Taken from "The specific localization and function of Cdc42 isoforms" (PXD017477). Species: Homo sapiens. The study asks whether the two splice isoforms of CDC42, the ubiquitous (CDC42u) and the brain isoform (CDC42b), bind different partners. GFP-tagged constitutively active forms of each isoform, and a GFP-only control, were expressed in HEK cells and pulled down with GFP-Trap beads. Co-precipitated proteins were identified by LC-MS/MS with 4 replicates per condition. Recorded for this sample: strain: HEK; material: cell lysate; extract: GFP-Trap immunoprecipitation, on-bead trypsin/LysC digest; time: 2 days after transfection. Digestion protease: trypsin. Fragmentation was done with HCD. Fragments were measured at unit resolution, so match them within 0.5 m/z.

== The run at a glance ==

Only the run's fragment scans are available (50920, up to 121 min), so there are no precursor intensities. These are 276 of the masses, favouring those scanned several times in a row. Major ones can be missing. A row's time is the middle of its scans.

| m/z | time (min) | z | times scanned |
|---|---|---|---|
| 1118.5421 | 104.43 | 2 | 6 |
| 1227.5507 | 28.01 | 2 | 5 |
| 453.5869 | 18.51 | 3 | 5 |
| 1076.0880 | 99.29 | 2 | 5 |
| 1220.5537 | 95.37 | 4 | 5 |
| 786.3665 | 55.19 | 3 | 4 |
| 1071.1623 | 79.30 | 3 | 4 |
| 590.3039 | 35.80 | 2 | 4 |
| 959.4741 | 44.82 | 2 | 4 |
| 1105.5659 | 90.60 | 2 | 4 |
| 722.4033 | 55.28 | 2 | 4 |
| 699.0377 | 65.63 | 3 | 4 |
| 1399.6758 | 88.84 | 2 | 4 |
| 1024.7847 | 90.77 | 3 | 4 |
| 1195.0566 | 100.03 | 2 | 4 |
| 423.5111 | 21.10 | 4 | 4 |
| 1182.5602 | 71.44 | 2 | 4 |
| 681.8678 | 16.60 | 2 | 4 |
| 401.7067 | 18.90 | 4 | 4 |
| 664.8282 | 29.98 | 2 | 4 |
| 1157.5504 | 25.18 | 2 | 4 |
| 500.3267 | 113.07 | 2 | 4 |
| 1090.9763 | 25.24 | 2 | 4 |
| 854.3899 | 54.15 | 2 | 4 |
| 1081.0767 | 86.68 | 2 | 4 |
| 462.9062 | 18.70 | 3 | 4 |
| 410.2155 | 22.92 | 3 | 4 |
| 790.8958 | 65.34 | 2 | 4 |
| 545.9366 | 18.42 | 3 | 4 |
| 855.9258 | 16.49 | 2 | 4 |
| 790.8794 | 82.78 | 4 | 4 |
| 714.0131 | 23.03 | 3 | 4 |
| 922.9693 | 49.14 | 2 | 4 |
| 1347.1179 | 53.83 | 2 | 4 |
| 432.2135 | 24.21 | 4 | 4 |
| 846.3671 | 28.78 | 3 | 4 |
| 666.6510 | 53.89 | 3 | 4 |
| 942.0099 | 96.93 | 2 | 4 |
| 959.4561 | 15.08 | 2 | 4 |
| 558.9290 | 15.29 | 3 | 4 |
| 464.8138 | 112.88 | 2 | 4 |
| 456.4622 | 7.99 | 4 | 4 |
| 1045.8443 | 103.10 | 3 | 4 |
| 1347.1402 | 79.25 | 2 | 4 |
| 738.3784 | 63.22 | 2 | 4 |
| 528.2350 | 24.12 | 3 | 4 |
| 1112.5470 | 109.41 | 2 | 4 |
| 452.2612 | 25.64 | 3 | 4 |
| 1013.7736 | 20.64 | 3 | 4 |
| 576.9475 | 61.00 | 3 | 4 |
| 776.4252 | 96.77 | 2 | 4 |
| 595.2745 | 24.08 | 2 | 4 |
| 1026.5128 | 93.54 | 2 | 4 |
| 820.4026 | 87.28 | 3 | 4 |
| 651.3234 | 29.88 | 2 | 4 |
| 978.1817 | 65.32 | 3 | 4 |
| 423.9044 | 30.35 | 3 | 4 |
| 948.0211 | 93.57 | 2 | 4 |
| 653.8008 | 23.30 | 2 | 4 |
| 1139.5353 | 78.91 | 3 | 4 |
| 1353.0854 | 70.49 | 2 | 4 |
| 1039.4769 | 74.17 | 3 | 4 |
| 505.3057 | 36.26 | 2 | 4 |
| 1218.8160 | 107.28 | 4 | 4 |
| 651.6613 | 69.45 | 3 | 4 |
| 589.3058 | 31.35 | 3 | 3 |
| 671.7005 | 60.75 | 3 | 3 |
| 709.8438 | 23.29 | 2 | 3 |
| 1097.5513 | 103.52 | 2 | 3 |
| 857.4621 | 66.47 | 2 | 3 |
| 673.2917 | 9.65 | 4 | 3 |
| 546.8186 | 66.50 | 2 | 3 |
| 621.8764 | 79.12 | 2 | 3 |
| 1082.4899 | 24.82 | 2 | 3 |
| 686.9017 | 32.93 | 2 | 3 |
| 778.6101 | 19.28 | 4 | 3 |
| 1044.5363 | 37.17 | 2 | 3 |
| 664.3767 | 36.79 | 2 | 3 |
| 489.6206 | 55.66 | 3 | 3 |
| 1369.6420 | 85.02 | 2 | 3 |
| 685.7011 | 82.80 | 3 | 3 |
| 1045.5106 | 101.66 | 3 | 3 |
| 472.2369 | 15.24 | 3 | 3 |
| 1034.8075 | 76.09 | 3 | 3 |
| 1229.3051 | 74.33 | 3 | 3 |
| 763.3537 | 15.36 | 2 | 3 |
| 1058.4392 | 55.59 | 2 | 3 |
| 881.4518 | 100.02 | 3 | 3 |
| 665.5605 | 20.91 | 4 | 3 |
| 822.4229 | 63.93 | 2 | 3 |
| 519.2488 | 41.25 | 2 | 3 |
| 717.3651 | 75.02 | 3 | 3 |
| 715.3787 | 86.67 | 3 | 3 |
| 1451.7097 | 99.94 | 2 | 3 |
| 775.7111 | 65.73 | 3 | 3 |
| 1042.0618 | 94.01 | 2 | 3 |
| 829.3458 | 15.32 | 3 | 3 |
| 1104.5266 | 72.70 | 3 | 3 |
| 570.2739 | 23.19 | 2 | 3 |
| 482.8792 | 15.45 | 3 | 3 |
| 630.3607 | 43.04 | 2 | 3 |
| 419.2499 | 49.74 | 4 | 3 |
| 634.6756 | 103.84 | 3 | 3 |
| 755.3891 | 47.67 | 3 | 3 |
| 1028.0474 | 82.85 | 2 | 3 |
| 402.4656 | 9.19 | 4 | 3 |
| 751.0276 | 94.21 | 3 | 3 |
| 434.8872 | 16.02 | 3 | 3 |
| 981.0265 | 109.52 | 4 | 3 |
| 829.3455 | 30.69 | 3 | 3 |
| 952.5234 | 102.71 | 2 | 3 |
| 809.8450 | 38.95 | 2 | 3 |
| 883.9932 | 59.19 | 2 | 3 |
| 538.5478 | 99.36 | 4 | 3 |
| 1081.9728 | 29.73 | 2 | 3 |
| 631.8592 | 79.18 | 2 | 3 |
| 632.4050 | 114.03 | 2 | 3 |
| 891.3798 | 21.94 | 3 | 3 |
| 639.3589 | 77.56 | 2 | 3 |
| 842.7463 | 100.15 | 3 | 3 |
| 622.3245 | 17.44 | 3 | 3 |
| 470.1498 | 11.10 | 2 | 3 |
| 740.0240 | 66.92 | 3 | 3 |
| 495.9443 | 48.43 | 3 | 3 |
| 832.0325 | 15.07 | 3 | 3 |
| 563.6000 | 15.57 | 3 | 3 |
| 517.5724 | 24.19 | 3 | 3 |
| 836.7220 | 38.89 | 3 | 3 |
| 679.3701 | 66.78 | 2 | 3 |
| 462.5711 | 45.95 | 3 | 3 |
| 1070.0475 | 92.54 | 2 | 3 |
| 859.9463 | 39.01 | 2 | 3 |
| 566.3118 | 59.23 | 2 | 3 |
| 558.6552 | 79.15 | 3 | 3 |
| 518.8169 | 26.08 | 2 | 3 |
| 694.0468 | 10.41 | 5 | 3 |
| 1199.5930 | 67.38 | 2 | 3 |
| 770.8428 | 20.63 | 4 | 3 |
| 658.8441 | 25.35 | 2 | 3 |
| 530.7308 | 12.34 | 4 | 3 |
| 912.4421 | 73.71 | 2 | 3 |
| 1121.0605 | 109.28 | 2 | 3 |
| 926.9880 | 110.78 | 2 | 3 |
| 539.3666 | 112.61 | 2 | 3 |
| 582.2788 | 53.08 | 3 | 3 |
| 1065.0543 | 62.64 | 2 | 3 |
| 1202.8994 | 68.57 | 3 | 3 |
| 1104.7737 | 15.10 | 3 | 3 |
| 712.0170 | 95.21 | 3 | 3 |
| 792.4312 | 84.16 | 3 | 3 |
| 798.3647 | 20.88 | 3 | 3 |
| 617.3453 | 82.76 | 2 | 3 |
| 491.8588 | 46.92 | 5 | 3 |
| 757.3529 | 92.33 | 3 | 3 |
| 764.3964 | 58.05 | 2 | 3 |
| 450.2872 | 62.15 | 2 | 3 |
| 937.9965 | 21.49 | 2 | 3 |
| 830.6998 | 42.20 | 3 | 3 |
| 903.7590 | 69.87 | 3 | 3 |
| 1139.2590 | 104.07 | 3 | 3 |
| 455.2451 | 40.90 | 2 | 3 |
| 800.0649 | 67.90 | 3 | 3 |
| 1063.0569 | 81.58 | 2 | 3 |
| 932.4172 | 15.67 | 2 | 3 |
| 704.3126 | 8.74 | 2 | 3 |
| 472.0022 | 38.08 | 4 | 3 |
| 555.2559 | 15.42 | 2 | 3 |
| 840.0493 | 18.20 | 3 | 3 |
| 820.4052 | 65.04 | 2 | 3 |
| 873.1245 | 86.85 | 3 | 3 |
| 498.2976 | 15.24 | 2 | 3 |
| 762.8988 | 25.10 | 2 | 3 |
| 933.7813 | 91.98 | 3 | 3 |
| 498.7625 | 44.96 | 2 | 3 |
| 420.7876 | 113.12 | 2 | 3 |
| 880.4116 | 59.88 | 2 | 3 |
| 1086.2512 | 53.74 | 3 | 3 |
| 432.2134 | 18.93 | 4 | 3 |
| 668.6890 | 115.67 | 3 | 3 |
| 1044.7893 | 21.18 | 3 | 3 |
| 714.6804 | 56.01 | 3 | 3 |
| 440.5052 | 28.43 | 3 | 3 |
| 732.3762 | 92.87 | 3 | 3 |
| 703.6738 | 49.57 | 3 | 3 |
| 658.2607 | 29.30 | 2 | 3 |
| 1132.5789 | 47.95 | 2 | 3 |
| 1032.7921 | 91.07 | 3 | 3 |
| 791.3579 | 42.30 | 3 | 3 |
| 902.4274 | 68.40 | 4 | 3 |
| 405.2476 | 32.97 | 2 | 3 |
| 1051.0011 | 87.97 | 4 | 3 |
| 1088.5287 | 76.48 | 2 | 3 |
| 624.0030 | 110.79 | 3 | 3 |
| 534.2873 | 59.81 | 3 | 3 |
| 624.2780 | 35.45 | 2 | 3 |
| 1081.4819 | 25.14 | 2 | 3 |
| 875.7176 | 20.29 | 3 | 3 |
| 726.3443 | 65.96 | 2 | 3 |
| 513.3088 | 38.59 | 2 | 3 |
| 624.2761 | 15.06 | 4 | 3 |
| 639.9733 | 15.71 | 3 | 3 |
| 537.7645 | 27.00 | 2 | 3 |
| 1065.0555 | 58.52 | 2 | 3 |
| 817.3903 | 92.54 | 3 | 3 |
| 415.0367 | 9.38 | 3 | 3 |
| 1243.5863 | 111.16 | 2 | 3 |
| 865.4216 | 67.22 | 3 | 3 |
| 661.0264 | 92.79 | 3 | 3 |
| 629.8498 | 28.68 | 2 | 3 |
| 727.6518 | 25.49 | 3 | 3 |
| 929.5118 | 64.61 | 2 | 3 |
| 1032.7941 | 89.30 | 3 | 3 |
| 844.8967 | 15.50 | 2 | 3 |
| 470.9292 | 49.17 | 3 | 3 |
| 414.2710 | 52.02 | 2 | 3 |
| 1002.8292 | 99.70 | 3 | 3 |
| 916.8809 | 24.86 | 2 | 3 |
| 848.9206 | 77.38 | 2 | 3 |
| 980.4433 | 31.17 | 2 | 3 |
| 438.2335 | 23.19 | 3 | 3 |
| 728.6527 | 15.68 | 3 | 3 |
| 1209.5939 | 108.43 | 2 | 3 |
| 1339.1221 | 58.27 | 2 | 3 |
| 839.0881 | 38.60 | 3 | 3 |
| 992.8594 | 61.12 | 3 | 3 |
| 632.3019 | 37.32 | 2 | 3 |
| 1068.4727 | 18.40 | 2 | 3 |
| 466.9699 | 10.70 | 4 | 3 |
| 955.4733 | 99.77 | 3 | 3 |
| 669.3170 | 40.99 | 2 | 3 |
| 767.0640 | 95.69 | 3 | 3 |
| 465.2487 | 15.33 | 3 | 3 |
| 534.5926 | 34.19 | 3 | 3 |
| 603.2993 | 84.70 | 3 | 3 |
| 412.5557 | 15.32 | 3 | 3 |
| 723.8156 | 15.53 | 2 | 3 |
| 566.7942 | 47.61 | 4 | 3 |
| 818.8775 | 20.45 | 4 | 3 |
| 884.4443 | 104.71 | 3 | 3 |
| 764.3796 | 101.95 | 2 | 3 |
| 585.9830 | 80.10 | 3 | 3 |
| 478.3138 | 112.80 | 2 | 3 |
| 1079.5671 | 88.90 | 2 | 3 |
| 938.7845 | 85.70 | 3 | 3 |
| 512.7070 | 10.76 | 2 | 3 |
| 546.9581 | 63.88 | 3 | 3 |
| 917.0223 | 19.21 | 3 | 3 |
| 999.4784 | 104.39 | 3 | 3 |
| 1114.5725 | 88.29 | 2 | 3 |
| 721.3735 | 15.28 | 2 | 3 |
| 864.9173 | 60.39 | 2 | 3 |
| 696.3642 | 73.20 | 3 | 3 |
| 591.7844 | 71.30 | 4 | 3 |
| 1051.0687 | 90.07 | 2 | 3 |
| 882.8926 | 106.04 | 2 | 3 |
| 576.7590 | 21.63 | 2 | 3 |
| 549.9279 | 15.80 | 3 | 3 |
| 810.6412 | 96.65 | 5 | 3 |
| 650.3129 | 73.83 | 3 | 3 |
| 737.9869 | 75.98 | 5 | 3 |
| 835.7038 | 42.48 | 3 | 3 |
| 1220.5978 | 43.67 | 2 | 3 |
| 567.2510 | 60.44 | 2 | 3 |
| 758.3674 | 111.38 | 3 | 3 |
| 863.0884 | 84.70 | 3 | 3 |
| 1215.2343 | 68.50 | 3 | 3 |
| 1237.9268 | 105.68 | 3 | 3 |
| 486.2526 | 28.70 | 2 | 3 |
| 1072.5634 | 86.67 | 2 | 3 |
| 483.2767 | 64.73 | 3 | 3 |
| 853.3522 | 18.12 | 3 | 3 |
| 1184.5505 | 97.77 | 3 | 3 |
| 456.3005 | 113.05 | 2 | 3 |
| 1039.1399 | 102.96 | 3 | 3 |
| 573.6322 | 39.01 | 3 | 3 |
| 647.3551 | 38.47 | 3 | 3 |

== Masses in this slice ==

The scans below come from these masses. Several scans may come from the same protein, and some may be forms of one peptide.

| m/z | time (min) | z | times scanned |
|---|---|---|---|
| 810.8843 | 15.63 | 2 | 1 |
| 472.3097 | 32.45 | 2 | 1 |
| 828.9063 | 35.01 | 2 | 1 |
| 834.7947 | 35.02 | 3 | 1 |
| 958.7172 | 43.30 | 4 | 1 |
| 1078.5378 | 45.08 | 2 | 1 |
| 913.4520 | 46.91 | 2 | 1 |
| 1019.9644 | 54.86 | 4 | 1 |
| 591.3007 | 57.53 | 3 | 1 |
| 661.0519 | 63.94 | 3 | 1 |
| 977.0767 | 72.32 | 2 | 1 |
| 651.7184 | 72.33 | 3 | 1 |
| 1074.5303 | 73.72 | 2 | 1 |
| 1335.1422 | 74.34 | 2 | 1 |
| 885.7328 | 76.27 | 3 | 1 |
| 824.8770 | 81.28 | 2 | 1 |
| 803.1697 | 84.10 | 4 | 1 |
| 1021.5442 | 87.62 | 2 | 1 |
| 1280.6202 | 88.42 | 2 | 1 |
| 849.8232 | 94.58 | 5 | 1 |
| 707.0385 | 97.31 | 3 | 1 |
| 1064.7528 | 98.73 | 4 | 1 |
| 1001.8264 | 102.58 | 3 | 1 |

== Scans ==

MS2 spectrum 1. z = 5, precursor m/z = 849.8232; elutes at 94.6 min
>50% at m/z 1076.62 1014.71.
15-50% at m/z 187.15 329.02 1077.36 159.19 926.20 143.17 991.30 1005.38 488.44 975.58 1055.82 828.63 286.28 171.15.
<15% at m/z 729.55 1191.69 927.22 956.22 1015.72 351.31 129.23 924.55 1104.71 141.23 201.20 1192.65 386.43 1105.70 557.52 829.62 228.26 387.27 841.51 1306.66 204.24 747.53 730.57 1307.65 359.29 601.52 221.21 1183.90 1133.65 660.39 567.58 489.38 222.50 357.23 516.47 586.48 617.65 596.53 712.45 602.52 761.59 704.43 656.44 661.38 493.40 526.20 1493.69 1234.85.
Fragment matches: y2 at 204.24, y3 at 351.31, y4 at 488.44, y5 at 601.52, y6 at 729.55, y7 at 828.63, y8 at 975.58, y9 at 1104.71, y10 at 1191.69, y10(2+) at 596.53, y11 at 1306.66, y15(2+) at 926.20, y19(2+) at 1183.90, y24(3+) at 956.22, y25(3+) at 1005.38, b2 at 187.15, b3 at 286.28, b10 at 1133.65, b10(2+) at 567.58, y1-H2O at 129.23, y6-NH3 at 712.45, b5-H2O at 516.47, a4 at 359.29, Imm-W at 159.19, y4+i at 489.38, y7+i at 829.62, y10+i at 1192.65, y11+i at 1307.65
Candidate: GEVTFEDVKQVFGQTTIHQHIPFNWDSEFVQLHFGK 0.99
Source protein: Electrogenic aspartate/glutamate antiporter SLC25A13, mitochondrial (SLC25A13, Q9UJS0)

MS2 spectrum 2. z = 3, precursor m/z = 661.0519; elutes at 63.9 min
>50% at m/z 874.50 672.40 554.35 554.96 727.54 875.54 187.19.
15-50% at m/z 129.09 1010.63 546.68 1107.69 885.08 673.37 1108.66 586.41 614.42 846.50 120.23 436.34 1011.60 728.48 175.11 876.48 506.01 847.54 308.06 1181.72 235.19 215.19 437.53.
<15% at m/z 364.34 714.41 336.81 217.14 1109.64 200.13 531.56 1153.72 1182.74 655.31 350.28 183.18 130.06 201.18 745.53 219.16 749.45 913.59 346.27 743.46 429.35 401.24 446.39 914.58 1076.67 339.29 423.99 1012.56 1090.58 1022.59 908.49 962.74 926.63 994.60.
Fragment matches: y1 at 175.11, y4 at 446.39, y6 at 672.40, y6(2+) at 336.81, y8 at 913.59, y9 at 1010.63, y9(2+) at 506.01, y10 at 1107.69, y10(2+) at 554.35, b5 at 614.42, b6 at 727.54, b6(2+) at 364.34, b7 at 874.50, b10 at 1181.72, b14(3+) at 546.68, y10-NH3 at 1090.58, a5 at 586.41, a7 at 846.50, Imm-F at 120.23, y6+i at 673.37, b6+i at 728.48, b7+i at 875.54, y9+i at 1011.60, y10+i at 1108.66, b10+i at 1182.74
Candidate: VRFPNLFPPLKPETVAR 0.99
Source protein: Short-chain dehydrogenase/reductase 3 (DHRS3, O75911)

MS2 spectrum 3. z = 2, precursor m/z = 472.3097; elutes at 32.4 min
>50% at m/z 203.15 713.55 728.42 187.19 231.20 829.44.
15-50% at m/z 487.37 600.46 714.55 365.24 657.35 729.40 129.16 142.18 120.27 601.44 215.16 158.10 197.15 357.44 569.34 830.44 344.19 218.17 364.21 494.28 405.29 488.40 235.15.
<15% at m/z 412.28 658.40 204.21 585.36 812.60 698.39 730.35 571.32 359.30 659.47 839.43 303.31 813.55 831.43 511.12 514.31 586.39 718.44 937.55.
Fragment matches: y2 at 303.31, y4 at 487.37, y5 at 600.46, y6 at 713.55, y6(2+) at 357.44, y7 at 812.60, b2 at 231.20, b3 at 344.19, y1-H2O at 129.16, a2 at 203.15, y4+i at 488.40, y5+i at 601.44, y6+i at 714.55
Candidate: MVLIALRK 0.99
Source protein: E3 ubiquitin-protein ligase listerin (LTN1, O94822)

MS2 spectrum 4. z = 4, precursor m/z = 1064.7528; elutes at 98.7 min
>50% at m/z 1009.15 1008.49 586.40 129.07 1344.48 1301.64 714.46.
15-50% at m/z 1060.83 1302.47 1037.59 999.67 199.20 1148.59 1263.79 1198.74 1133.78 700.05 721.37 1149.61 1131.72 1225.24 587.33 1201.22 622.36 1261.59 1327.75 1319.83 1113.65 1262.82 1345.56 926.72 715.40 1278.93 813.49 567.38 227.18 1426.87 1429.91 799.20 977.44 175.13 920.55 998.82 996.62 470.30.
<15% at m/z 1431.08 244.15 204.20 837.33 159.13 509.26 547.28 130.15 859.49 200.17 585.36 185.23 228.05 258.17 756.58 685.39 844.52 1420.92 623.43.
Fragment matches: y2 at 204.20, y6 at 547.28, y9 at 920.55, y11 at 1148.59, y12 at 1261.59, y13(2+) at 700.05, y14(2+) at 756.58, y22(3+) at 837.33, y23(2+) at 1319.83, y32(3+) at 1201.22, b2 at 227.18, b4 at 470.30, b5 at 585.36, b25(2+) at 1429.91, y1-H2O at 129.07, y3-NH3 at 258.17, b5-H2O at 567.38, a2 at 199.20, y20(2+) or y30(3+) at 1133.78, y35(3+) or a12 at 1301.64, y25(2+) or b25-H2O(2+) at 1420.92, y11+i at 1149.61
Candidate: LIKDDASDVQEDSAMEDKFYSLDELHILDMIEQGSAGK 0.99
Source protein: E3 ubiquitin-protein ligase DZIP3 (DZIP3, Q86Y13)

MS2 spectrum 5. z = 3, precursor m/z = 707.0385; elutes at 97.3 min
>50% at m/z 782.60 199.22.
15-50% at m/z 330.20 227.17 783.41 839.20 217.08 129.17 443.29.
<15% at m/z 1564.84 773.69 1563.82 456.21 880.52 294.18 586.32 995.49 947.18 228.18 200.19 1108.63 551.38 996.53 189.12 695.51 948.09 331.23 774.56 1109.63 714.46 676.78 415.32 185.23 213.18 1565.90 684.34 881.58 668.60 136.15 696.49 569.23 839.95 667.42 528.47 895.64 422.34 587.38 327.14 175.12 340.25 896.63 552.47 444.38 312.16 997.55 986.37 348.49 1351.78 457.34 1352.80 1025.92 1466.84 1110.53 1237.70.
Fragment matches: y2 at 294.18, y3 at 422.34, y4 at 551.38, y7 at 880.52, y8 at 995.49, y9 at 1108.63, y10 at 1237.70, y11 at 1351.78, y12 at 1466.84, y13 at 1563.82, y13(2+) at 782.60, y14(2+) at 839.20, y15(2+) at 895.64, y16(2+) at 947.18, b2 at 227.17, b3 at 330.20, b4 at 443.29, y1-H2O at 129.17, y11-H2O(2+) at 667.42, b3-H2O at 312.16, a2 at 199.22, a4 at 415.32, a5 at 528.47, b4+i at 444.38, y4+i at 552.47, y7+i at 881.58, y8+i at 996.53, y9+i at 1109.63, y11+i at 1352.80, y13+i at 1564.84
Candidate: LLCLLPDNELDSLEEKFK 0.90
Source protein: E3 ubiquitin-protein ligase listerin (LTN1, O94822)

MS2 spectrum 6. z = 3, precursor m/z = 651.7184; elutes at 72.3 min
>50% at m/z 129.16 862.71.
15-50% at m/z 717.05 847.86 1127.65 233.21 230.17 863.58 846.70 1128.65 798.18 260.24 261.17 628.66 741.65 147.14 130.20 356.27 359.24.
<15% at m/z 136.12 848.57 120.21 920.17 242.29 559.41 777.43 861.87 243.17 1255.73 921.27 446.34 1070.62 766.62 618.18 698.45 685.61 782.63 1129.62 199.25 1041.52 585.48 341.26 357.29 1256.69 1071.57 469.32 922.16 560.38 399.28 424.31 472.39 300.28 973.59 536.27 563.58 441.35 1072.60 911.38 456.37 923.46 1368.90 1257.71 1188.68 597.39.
Fragment matches: y1 at 147.14, y2 at 260.24, y4 at 446.34, y5 at 559.41, y8 at 973.59, y9 at 1070.62, y10 at 1127.65, y11 at 1255.73, y11(2+) at 628.66, y12 at 1368.90, y13(2+) at 741.65, y14(2+) at 798.18, y15(2+) at 862.71, y16(3+) at 618.18, b2 at 230.17, b3 at 359.24, b4 at 472.39, b5 at 585.48, b6 at 698.45, b15(2+) at 847.86, y1-H2O at 129.16, y2-H2O at 242.29, b3-H2O at 341.26, y5+i at 560.38, y9+i at 1071.57, y10+i at 1128.65, y11+i at 1256.69
Candidate: TKEILLKGPDWILGEIK 0.99
Source protein: NADH dehydrogenase [ubiquinone] flavoprotein 1, mitochondrial (NDUFV1, P49821)

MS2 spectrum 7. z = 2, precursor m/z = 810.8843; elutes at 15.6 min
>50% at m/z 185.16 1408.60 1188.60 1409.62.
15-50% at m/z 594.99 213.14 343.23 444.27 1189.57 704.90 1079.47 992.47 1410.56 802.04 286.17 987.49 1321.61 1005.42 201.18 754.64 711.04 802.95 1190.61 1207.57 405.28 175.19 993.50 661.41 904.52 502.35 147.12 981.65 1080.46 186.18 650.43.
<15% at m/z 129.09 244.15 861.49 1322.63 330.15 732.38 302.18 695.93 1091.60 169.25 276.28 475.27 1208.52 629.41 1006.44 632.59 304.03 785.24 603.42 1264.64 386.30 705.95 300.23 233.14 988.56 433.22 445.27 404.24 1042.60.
Fragment matches: y1 at 147.12, y3 at 404.24, y4 at 475.27, y5 at 603.42, y6 at 732.38, y7 at 861.49, y8 at 992.47, y9 at 1091.60, y10 at 1188.60, y10(2+) at 594.99, y12(2+) at 711.04, y13(2+) at 754.64, b2 at 201.18, b3 at 304.03, b4 at 433.22, b6 at 629.41, y1-H2O at 129.09, y3-H2O at 386.30, b3-H2O at 286.17, a4 at 405.28, a5 at 502.35, y2 or a3 at 276.28, prec-H2O(2+) at 802.04, y8+i at 993.50, y10+i at 1189.57
Candidate: LSCEPVMEEKAQEK 0.90
Source protein: Cdc42 effector protein 3 (CDC42EP3, Q9UKI2)

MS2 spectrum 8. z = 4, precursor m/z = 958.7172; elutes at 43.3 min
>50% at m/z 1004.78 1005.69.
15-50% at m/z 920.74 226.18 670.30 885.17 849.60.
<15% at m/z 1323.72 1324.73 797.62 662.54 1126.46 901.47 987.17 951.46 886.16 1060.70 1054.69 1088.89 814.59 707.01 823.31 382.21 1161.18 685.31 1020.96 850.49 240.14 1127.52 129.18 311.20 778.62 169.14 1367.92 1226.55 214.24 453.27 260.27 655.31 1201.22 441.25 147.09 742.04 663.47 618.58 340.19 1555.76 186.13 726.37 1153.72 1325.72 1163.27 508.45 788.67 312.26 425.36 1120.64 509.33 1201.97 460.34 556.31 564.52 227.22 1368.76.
Fragment matches: y1 at 147.09, y2 at 260.27, y4 at 460.34, y10(2+) at 564.52, y11 at 1226.55, y12 at 1323.72, y12(2+) at 662.54, y14 at 1555.76, y14(2+) at 778.62, y17(2+) at 885.17, y18(2+) at 920.74, y20(2+) at 1004.78, y20(3+) at 670.30, y23(2+) at 1161.18, y29(3+) at 987.17, y30(3+) at 1020.96, y35(3+) at 1201.22, y1-H2O at 129.18, b4-H2O at 311.20, b7-NH3 at 655.31, y12+i at 1324.73
Candidate: GSSPQNTTTPKPSVEGQQPAAAAACEPVDHAQSESILK 0.90
Source protein: Inverted formin-2 (INF2, Q27J81)

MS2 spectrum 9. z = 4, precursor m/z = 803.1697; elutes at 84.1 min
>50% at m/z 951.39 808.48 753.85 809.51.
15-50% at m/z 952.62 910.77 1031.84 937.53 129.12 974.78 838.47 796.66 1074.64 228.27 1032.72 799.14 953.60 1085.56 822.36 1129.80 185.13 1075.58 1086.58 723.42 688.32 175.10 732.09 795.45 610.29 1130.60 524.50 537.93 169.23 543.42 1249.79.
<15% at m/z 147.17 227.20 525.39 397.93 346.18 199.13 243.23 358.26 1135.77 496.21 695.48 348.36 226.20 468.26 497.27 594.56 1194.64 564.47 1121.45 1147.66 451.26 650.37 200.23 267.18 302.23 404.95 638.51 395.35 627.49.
Fragment matches: y1 at 175.10, y3 at 451.26, y3(2+) at 226.20, y4 at 564.47, y6 at 808.48, y6(2+) at 404.95, y7 at 937.53, y8 at 1074.64, y8(2+) at 537.93, y9(2+) at 594.56, y11(2+) at 732.09, y14(2+) at 910.77, y15(2+) at 974.78, y15(3+) at 650.37, y16(2+) at 1031.84, y16(3+) at 688.32, y18(2+) at 1129.80, y18(3+) at 753.85, b2 at 228.27, b4 at 496.21, b5 at 610.29, b6 at 723.42, b7 at 822.36, b8 at 951.39, b10 at 1147.66, b21(2+) at 1249.79, a4 at 468.26, b12(2+) or a6 at 695.48, y12(2+) or y19(3+) at 796.66, y8+i at 1075.58
Candidate: LNMHNLVEPVNKDLEFQLHEPFLLYR picked at isotope +1 0.40; LNMHNLVEPVNKDLEFQ(deam)LHEPFLLYR 0.30; LNMHNLVEPVN(deam)KDLEFQLHEPFLLYR 0.15
Source protein: mRNA-decapping enzyme 1A (DCP1A, Q9NPI6)

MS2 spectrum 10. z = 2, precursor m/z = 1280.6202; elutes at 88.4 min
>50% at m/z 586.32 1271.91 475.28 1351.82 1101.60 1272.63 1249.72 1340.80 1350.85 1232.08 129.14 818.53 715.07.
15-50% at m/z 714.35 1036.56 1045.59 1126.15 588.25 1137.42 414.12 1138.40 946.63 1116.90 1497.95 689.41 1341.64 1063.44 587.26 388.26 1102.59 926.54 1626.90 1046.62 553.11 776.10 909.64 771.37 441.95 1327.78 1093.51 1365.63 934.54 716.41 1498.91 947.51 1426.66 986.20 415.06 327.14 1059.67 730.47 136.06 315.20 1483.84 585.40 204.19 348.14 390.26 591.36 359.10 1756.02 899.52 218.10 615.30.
Fragment matches: y2 at 218.10, y4 at 388.26, y5 at 475.28, y6 at 588.25, y7 at 689.41, y8 at 818.53, y9 at 946.63, y10 at 1059.67, y12 at 1249.72, y13 at 1350.85, y14 at 1497.95, y15 at 1626.90, y20(2+) at 1101.60, b4 at 359.10, b6 at 591.36, b9 at 934.54, b10 at 1063.44, b10-H2O at 1045.59, a2 at 129.14, prec-H2O(2+) at 1271.91, y9+i at 947.51, b10-H2O+i at 1046.62, y14+i at 1498.91
Candidate: VGSDMTSQQEFTSCLKETLSGLAK 0.90
Source protein: Peroxisomal biogenesis factor 19 (PEX19, P40855)

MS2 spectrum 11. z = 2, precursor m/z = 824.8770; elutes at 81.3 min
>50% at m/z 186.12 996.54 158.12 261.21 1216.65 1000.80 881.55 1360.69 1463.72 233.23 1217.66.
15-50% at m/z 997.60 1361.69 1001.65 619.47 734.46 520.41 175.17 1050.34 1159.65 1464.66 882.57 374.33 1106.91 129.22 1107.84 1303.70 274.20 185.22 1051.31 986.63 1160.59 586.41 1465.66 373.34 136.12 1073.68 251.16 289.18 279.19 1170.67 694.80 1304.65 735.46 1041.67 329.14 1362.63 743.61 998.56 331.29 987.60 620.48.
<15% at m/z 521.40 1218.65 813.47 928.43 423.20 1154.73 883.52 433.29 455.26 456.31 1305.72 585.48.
Fragment matches: y1 at 175.17, y2 at 274.20, y3 at 373.34, y4 at 520.41, y5 at 619.47, y6 at 734.46, y7 at 881.55, y8 at 996.54, y9 at 1159.65, y10 at 1216.65, y11 at 1303.70, y12 at 1360.69, y13 at 1463.72, b2 at 186.12, b3 at 289.18, b5 at 433.29, b4-NH3 at 329.14, a2 at 158.12, a3 at 261.21, Imm-Y at 136.12, y4+i at 521.40, y5+i at 620.48, y6+i at 735.46, y7+i at 882.57, y8+i at 997.60, y9+i at 1160.59, y10+i at 1217.66, y11+i at 1304.65, y12+i at 1361.69, y13+i at 1464.66
Candidate: NACGSGYDFDVFVVR 0.90
Source protein: NADH dehydrogenase [ubiquinone] flavoprotein 1, mitochondrial (NDUFV1, P49821)

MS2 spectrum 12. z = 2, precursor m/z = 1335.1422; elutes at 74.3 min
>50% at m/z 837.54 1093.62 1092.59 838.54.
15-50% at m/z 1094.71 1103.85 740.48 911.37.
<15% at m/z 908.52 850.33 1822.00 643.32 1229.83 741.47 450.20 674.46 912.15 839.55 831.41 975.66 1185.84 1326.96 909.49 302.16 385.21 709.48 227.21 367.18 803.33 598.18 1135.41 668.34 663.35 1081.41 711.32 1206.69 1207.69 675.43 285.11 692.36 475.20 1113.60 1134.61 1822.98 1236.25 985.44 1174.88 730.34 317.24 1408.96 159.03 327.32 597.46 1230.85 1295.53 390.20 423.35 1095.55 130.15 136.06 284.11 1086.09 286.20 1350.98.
Fragment matches: -
Candidate: unassigned

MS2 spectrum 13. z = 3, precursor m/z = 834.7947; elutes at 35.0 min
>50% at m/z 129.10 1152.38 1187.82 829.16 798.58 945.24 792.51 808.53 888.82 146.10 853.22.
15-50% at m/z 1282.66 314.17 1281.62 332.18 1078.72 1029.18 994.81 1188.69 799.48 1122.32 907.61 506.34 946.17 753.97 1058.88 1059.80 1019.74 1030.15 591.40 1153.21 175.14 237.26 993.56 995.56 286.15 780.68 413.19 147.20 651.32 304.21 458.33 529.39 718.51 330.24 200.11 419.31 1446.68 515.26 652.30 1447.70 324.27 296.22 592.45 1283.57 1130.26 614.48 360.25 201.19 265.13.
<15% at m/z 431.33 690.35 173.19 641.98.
Fragment matches: y7 at 808.53, y8 at 907.61, y15(2+) at 853.22, y16(2+) at 888.82, y17(2+) at 945.24, y18(2+) at 994.81, y19(2+) at 1058.88, y21(2+) at 1152.38, y22(2+) at 1187.82, y22(3+) at 792.51, b2 at 200.11, b5 at 515.26, b6 at 614.48, b21(2+) at 1130.26, b21(3+) at 753.97, b19-H2O(2+) at 993.56, b3(2+) or y1-H2O at 129.10, b15(2+) or b8 at 798.58, prec-H2O(3+) at 829.16
Candidate: KAGEEVIAGPERENDVPLVVRPK 0.99
Source protein: G-protein coupled receptor-associated sorting protein 2 (GPRASP2, Q96D09)

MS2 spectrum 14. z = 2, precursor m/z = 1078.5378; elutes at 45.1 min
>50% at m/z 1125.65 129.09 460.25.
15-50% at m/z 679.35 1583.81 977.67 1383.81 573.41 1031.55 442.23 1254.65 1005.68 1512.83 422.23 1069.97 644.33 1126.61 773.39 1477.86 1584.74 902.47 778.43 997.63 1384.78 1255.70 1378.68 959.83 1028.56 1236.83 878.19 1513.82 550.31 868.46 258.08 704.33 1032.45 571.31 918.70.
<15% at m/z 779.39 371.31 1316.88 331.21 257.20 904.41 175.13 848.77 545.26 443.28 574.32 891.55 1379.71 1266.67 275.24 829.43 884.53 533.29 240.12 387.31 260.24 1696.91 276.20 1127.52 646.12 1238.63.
Fragment matches: y2 at 275.24, y3 at 422.23, y4 at 550.31, y5 at 679.35, y6 at 778.43, y7 at 891.55, y8 at 1028.56, y9 at 1125.65, y10 at 1254.65, y11 at 1383.81, y12 at 1512.83, y13 at 1583.81, y14 at 1696.91, y16(2+) at 977.67, b3 at 331.21, b4 at 460.25, b5 at 573.41, b6 at 644.33, b7 at 773.39, b8 at 902.47, b9 at 1031.55, b12 at 1378.68, b13 at 1477.86, b17(2+) at 1005.68, y1-H2O at 129.09, y2-H2O at 257.20, y2-NH3 at 258.08, y4-NH3 at 533.29, b4-H2O at 442.23, b8-H2O at 884.53, a2 at 175.13, a5 at 545.26, prec-H2O(2+) at 1069.97, b5+i at 574.32, y6+i at 779.39, b9+i at 1032.45, y9+i at 1126.61, y10+i at 1255.70, b12+i at 1379.71, y11+i at 1384.78, y12+i at 1513.82, y13+i at 1584.74
Candidate: AMKELAEEEPHLVEQFQK 0.99
Source protein: Peroxisomal biogenesis factor 19 (PEX19, P40855)

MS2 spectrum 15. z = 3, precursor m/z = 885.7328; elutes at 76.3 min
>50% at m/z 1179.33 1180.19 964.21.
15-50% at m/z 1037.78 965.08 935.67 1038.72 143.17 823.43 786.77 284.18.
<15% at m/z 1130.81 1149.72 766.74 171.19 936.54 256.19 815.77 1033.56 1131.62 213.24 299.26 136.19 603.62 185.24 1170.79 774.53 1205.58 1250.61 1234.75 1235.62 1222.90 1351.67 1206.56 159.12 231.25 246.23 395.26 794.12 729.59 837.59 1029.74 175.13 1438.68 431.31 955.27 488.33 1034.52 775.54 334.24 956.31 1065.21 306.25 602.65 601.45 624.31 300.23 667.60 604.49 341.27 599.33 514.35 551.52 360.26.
Fragment matches: y1 at 175.13, y13(2+) at 794.12, y16(2+) at 935.67, y17(2+) at 964.21, y18(2+) at 1037.78, y19(2+) at 1130.81, y20(2+) at 1179.33, y20(3+) at 786.77, b2 at 171.19, b3 at 299.26, a2 at 143.17, y21-H2O(3+) or y21-NH3(3+) at 823.43, Imm-Y at 136.19, Imm-W at 159.12
Candidate: GIQPWFGPGEETNMGSWCYSRPR 0.90
Source protein: G-protein coupled receptor-associated sorting protein 2 (GPRASP2, Q96D09)

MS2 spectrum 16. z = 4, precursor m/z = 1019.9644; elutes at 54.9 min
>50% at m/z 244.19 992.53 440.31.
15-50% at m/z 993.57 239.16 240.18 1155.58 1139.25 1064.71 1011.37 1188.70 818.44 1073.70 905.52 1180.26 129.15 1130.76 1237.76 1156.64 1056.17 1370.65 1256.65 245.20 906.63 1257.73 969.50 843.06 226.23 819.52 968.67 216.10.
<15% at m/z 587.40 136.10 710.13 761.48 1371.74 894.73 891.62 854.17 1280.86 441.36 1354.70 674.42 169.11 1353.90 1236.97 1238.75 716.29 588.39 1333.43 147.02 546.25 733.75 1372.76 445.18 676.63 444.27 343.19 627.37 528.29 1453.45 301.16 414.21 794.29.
Fragment matches: y1 at 147.02, y2 at 244.19, y3 at 343.19, y4 at 440.31, y5 at 587.40, y6 at 674.42, y7 at 761.48, y8 at 818.44, y9 at 905.52, y10 at 992.53, y11 at 1155.58, y12 at 1256.65, y13 at 1370.65, b16(2+) at 843.06, b17(2+) at 894.73, b20(2+) at 1073.70, b20(3+) at 716.29, b21(2+) at 1139.25, b22(2+) at 1188.70, b25(2+) at 1353.90, y2-H2O at 226.23, y9-H2O(2+) at 444.27, b2-H2O at 239.16, b20-H2O(2+) at 1064.71, a6 at 627.37, y1-H2O or b2(2+) at 129.15, Imm-Y at 136.10, y4+i at 441.36, y8+i at 819.52, y9+i at 906.63, y10+i at 993.57, y11+i at 1156.64, y12+i at 1257.73, y13+i at 1371.74
Candidate: QKPATETSMNTASHSLCEQTMVNSENTYSSGSSFPVPK picked at isotope +1 0.80
Source protein: Desmoglein-2 (DSG2, Q14126), if the peptide is right

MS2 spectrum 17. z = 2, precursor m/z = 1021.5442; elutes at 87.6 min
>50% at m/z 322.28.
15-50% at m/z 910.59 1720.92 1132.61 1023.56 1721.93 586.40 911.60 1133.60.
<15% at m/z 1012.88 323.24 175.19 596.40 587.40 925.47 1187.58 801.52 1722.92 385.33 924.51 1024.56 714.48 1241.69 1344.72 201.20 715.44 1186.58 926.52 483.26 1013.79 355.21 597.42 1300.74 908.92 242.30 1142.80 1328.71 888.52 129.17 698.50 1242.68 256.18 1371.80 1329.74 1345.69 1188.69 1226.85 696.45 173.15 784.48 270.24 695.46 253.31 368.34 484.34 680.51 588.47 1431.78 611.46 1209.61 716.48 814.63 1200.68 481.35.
Fragment matches: y1 at 175.19, y2 at 322.28, y7 at 801.52, y8 at 888.52, y10 at 1132.61, y12 at 1344.72, y13 at 1431.78, b2 at 270.24, b3 at 385.33, b5 at 611.46, b6 at 698.50, b8 at 910.59, b11 at 1241.69, b16 at 1720.92, y7-NH3 at 784.48, b2-NH3 at 253.31, b3-NH3 at 368.34, b4-NH3 at 481.35, b6-H2O at 680.51, b9-H2O at 1023.56, a2 at 242.30, prec-H2O(2+) at 1012.88, b8+i at 911.60, y10+i at 1133.60, b11+i at 1242.68, y12+i at 1345.69, b16+i at 1721.93
Candidate: LRDILSPDMISPPLGDFR 0.99
Source protein: Cdc42 effector protein 3 (CDC42EP3, Q9UKI2)

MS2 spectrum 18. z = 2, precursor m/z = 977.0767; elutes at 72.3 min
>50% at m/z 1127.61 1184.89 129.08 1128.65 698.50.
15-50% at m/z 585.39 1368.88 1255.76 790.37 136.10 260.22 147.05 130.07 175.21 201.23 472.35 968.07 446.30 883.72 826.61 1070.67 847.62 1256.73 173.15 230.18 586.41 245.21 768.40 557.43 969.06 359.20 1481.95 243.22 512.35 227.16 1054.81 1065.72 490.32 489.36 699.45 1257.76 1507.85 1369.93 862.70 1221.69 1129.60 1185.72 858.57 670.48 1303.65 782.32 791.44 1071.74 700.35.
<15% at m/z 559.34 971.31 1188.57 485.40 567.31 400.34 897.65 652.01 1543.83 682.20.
The same neutral mass as scan 6, in a different charge state and at about the same time. Recurring here: scan 6's y2, y4, y5, y9, y10, y11, y12 and y15(2+).
Fragment matches: y1 at 147.05, y2 at 260.22, y4 at 446.30, y5 at 559.34, y7 at 858.57, y9 at 1070.67, y10 at 1127.61, y11 at 1255.76, y12 at 1368.88, y13 at 1481.95, y15(2+) at 862.70, b2 at 230.18, b3 at 359.20, b4 at 472.35, b5 at 585.39, b6 at 698.50, b7 at 826.61, b8 at 883.72, b13 at 1507.85, b15(2+) at 847.62, y1-H2O at 129.08, y2-NH3 at 243.22, b5-H2O at 567.31, a5 at 557.43, a6 at 670.48, prec-H2O(2+) at 968.07, b5+i at 586.41, b6+i at 699.45, y9+i at 1071.74, y10+i at 1128.65, y11+i at 1256.73, y12+i at 1369.93
Candidate: TKEILLKGPDWILGEIK 0.99
Source protein: NADH dehydrogenase [ubiquinone] flavoprotein 1, mitochondrial (NDUFV1, P49821)

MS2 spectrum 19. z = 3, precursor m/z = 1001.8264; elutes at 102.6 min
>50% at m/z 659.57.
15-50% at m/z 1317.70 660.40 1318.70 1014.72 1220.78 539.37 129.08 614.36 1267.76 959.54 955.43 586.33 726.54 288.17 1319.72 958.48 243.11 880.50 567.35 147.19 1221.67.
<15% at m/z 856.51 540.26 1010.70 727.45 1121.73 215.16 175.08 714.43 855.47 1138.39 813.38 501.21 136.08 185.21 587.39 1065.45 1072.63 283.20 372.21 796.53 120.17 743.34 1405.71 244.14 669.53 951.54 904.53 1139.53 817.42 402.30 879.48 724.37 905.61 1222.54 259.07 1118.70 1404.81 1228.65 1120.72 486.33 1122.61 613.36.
Fragment matches: y1 at 147.19, y7 at 879.48, y8 at 1010.70, y10 at 1220.78, y11 at 1317.70, y11(2+) at 659.57, y12 at 1404.81, b2 at 243.11, b5 at 614.36, b7 at 855.47, b12(2+) at 743.34, y1-H2O at 129.08, b8-H2O at 951.54, a2 at 215.16, a5 at 586.33, Imm-Y at 136.08, y10+i at 1221.67, y11+i at 1318.70
Candidate: IEIEELQNEEEELSPPLMEYNINVK picked at isotope +1 0.90
Source protein: E3 ubiquitin-protein ligase DZIP3 (DZIP3, Q86Y13)

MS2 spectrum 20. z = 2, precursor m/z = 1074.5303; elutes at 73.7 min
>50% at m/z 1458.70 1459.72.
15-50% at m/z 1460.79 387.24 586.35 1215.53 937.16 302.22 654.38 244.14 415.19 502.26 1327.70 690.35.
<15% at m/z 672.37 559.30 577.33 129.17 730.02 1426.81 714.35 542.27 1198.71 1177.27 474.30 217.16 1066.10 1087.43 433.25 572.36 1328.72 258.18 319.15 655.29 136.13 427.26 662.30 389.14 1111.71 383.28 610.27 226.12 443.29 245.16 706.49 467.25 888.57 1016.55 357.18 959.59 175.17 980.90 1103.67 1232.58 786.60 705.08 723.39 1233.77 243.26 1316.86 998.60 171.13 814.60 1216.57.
Fragment matches: y2 at 244.14, y4 at 443.29, y5 at 572.36, y10 at 1103.67, y11 at 1232.58, y13 at 1458.70, y13(2+) at 730.02, y14(2+) at 786.60, y17(2+) at 937.16, b6 at 577.33, b7 at 690.35, y1-H2O at 129.17, y2-H2O at 226.12, y11-NH3 at 1215.53, b2-H2O at 171.13, b3-H2O at 258.18, b5-H2O at 502.26, b6-H2O at 559.30, b7-H2O at 672.37, a7 at 662.30, y11-NH3+i at 1216.57, y11+i at 1233.77, y13+i at 1459.72
Candidate: STSPFGIPEEASEMLEAKPK 0.99
Source protein: G-protein coupled receptor-associated sorting protein 2 (GPRASP2, Q96D09)

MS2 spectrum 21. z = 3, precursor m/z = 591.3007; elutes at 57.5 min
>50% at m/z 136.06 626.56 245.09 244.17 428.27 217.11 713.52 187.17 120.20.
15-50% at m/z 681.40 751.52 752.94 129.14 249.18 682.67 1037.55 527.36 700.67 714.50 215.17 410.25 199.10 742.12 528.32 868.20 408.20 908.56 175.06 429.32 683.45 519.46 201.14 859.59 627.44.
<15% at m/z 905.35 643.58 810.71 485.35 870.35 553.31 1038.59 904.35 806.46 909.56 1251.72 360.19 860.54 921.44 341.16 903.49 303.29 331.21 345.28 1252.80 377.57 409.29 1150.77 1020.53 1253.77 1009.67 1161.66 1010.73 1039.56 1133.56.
Fragment matches: y2 at 303.29, y4 at 553.31, y6 at 681.40, y8 at 908.56, y9 at 1037.55, y9(2+) at 519.46, y10 at 1150.77, y11 at 1251.72, y11(2+) at 626.56, y12(2+) at 682.67, b2 at 245.09, b3 at 408.20, y1-H2O at 129.14, y9-NH3 at 1020.53, y10-NH3 at 1133.56, a2 at 217.11, Imm-Y at 136.06, b3+i at 409.29, y8+i at 909.56, y9+i at 1038.59, y11+i at 1252.80
Candidate: DEYITIENLGASYRK 0.99
Source protein: E3 ubiquitin-protein ligase DZIP3 (DZIP3, Q86Y13)

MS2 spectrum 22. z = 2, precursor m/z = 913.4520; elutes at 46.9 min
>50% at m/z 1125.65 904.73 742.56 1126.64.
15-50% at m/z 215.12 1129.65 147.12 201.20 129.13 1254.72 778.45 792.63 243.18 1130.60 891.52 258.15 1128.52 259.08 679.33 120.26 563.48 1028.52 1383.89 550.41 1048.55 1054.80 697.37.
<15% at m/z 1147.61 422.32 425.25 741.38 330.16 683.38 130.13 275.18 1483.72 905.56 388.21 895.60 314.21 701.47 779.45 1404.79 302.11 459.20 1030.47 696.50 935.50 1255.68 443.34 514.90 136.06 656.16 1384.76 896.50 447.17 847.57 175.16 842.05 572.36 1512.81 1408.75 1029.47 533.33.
Against scan 14, the neutral mass is about 330.17 Da lighter. Shared peaks include that scan's y4, y5, y6, y7, y8, y9, y10 and y12. Moved by the same mass: that scan's b5 to 243.18 (b2 here), b6 to 314.21 (b3 here), b7 to 443.34 (b4 here), b8 to 572.36 (b5 here), b9 to 701.47 (b6 here).
Fragment matches: y1 at 147.12, y2 at 275.18, y3 at 422.32, y4 at 550.41, y5 at 679.33, y6 at 778.45, y7 at 891.52, y8 at 1028.52, y8(2+) at 514.90, y9 at 1125.65, y9(2+) at 563.48, y10 at 1254.72, y12 at 1512.81, y13(2+) at 792.63, b2 at 243.18, b3 at 314.21, b4 at 443.34, b5 at 572.36, b6 at 701.47, b8 at 935.50, b9 at 1048.55, b10 at 1147.61, b12 at 1404.79, y1-H2O at 129.13, y2-NH3 at 258.15, y4-NH3 at 533.33, b4-H2O at 425.25, b9-H2O at 1030.47, b10-H2O at 1129.65, a2 at 215.12, b6-H2O or y11-H2O(2+) at 683.38, prec-H2O(2+) at 904.73, Imm-F at 120.26, y6+i at 779.45, y8+i at 1029.47, y9+i at 1126.64, b10-H2O+i at 1130.60, y10+i at 1255.68
Candidate: ELAEEEPHLVEQFQK 0.99
Source protein: Peroxisomal biogenesis factor 19 (PEX19, P40855)

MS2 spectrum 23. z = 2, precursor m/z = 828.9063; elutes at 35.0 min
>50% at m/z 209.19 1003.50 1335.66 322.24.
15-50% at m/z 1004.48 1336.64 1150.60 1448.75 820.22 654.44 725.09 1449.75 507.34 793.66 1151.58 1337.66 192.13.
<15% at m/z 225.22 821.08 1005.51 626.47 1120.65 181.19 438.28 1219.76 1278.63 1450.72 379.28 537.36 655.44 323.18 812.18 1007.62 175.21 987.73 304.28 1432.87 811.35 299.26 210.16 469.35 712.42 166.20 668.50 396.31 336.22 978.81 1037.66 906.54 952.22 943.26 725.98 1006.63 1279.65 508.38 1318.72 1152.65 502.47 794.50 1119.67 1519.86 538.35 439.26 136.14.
Fragment matches: y1 at 175.21, y3 at 469.35, y5 at 712.42, y7 at 906.54, y8 at 1003.50, y8(2+) at 502.47, y9 at 1150.60, y10 at 1278.63, y11 at 1335.66, y12 at 1448.75, y12(2+) at 725.09, y13(2+) at 793.66, b2 at 209.19, b4 at 379.28, b5 at 507.34, b6 at 654.44, b2-NH3 at 192.13, a2 at 181.19, a6 at 626.47, b3-H2O or y2-H2O at 304.28, y2 or b3 at 322.24, prec-H2O(2+) at 820.22, b5+i at 508.38, b6+i at 655.44, y8+i at 1004.48, y9+i at 1151.58, y10+i at 1279.65, y11+i at 1336.64, y12+i at 1449.75
Candidate: AHLGQFPGHNEFFR 0.99
Source protein: Cdc42 effector protein 3 (CDC42EP3, Q9UKI2)

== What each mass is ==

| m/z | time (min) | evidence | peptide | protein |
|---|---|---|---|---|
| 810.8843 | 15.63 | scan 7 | LSCEPVMEEKAQEK | CDC42EP3 |
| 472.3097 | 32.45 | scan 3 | MVLIALRK | LTN1 |
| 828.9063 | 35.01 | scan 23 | AHLGQFPGHNEFFR | CDC42EP3 |
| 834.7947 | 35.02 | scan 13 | KAGEEVIAGPERENDVPLVVRPK | GPRASP2 |
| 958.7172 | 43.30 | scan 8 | GSSPQNTTTPKPSVEGQQPAAAAACEPVDHAQSESILK | INF2 |
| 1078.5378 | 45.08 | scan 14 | AMKELAEEEPHLVEQFQK | PEX19 |
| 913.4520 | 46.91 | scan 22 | ELAEEEPHLVEQFQK | PEX19 |
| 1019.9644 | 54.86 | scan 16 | QKPATETSMNTASHSLCEQTMVNSENTYSSGSSFPVPK picked at isotope +1 (uncertain) | DSG2, if the peptide is right |
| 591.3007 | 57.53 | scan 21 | DEYITIENLGASYRK | DZIP3 |
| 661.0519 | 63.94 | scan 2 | VRFPNLFPPLKPETVAR | DHRS3 |
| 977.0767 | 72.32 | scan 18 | TKEILLKGPDWILGEIK | NDUFV1 |
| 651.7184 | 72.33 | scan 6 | TKEILLKGPDWILGEIK | NDUFV1 |
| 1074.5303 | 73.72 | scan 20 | STSPFGIPEEASEMLEAKPK | GPRASP2 |
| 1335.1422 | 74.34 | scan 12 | no label | - |
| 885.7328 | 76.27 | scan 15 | GIQPWFGPGEETNMGSWCYSRPR | GPRASP2 |
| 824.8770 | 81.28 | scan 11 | NACGSGYDFDVFVVR | NDUFV1 |
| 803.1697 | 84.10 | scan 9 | LNMHNLVEPVNKDLEFQLHEPFLLYR picked at isotope +1 (modification uncertain) | DCP1A |
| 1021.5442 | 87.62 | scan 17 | LRDILSPDMISPPLGDFR | CDC42EP3 |
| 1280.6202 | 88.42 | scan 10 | VGSDMTSQQEFTSCLKETLSGLAK | PEX19 |
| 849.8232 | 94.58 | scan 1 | GEVTFEDVKQVFGQTTIHQHIPFNWDSEFVQLHFGK | SLC25A13 |
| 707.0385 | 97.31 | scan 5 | LLCLLPDNELDSLEEKFK | LTN1 |
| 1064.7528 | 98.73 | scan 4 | LIKDDASDVQEDSAMEDKFYSLDELHILDMIEQGSAGK | DZIP3 |
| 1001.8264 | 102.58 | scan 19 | IEIEELQNEEEELSPPLMEYNINVK picked at isotope +1 | DZIP3 |

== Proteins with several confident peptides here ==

- Scans 3 and 5: 2 peptides of E3 ubiquitin-protein ligase listerin (LTN1, O94822). These scans cover residues 235-252 and 1007-1014 of its 1766 residues.
- Scans 4, 19 and 21: 3 peptides of E3 ubiquitin-protein ligase DZIP3 (DZIP3, Q86Y13). These scans cover residues 344-358, 599-623 and 701-738 of its 1208 residues.
- Scans 6, 11 and 18: 2 peptides of NADH dehydrogenase [ubiquinone] flavoprotein 1, mitochondrial (NDUFV1, P49821). These scans cover residues 65-81 and 185-199 of its 464 residues.
- Scans 7, 17 and 23: 3 peptides of Cdc42 effector protein 3 (CDC42EP3, Q9UKI2). These scans cover residues 22-39, 73-86 and 143-156 of its 254 residues.
- Scans 10, 14 and 22: 3 peptides of Peroxisomal biogenesis factor 19 (PEX19, P40855). These scans cover residues 90-107 and 115-138 of its 299 residues.
- Scans 13, 15 and 20: 3 peptides of G-protein coupled receptor-associated sorting protein 2 (GPRASP2, Q96D09). These scans cover residues 17-39, 191-213 and 510-529 of its 838 residues.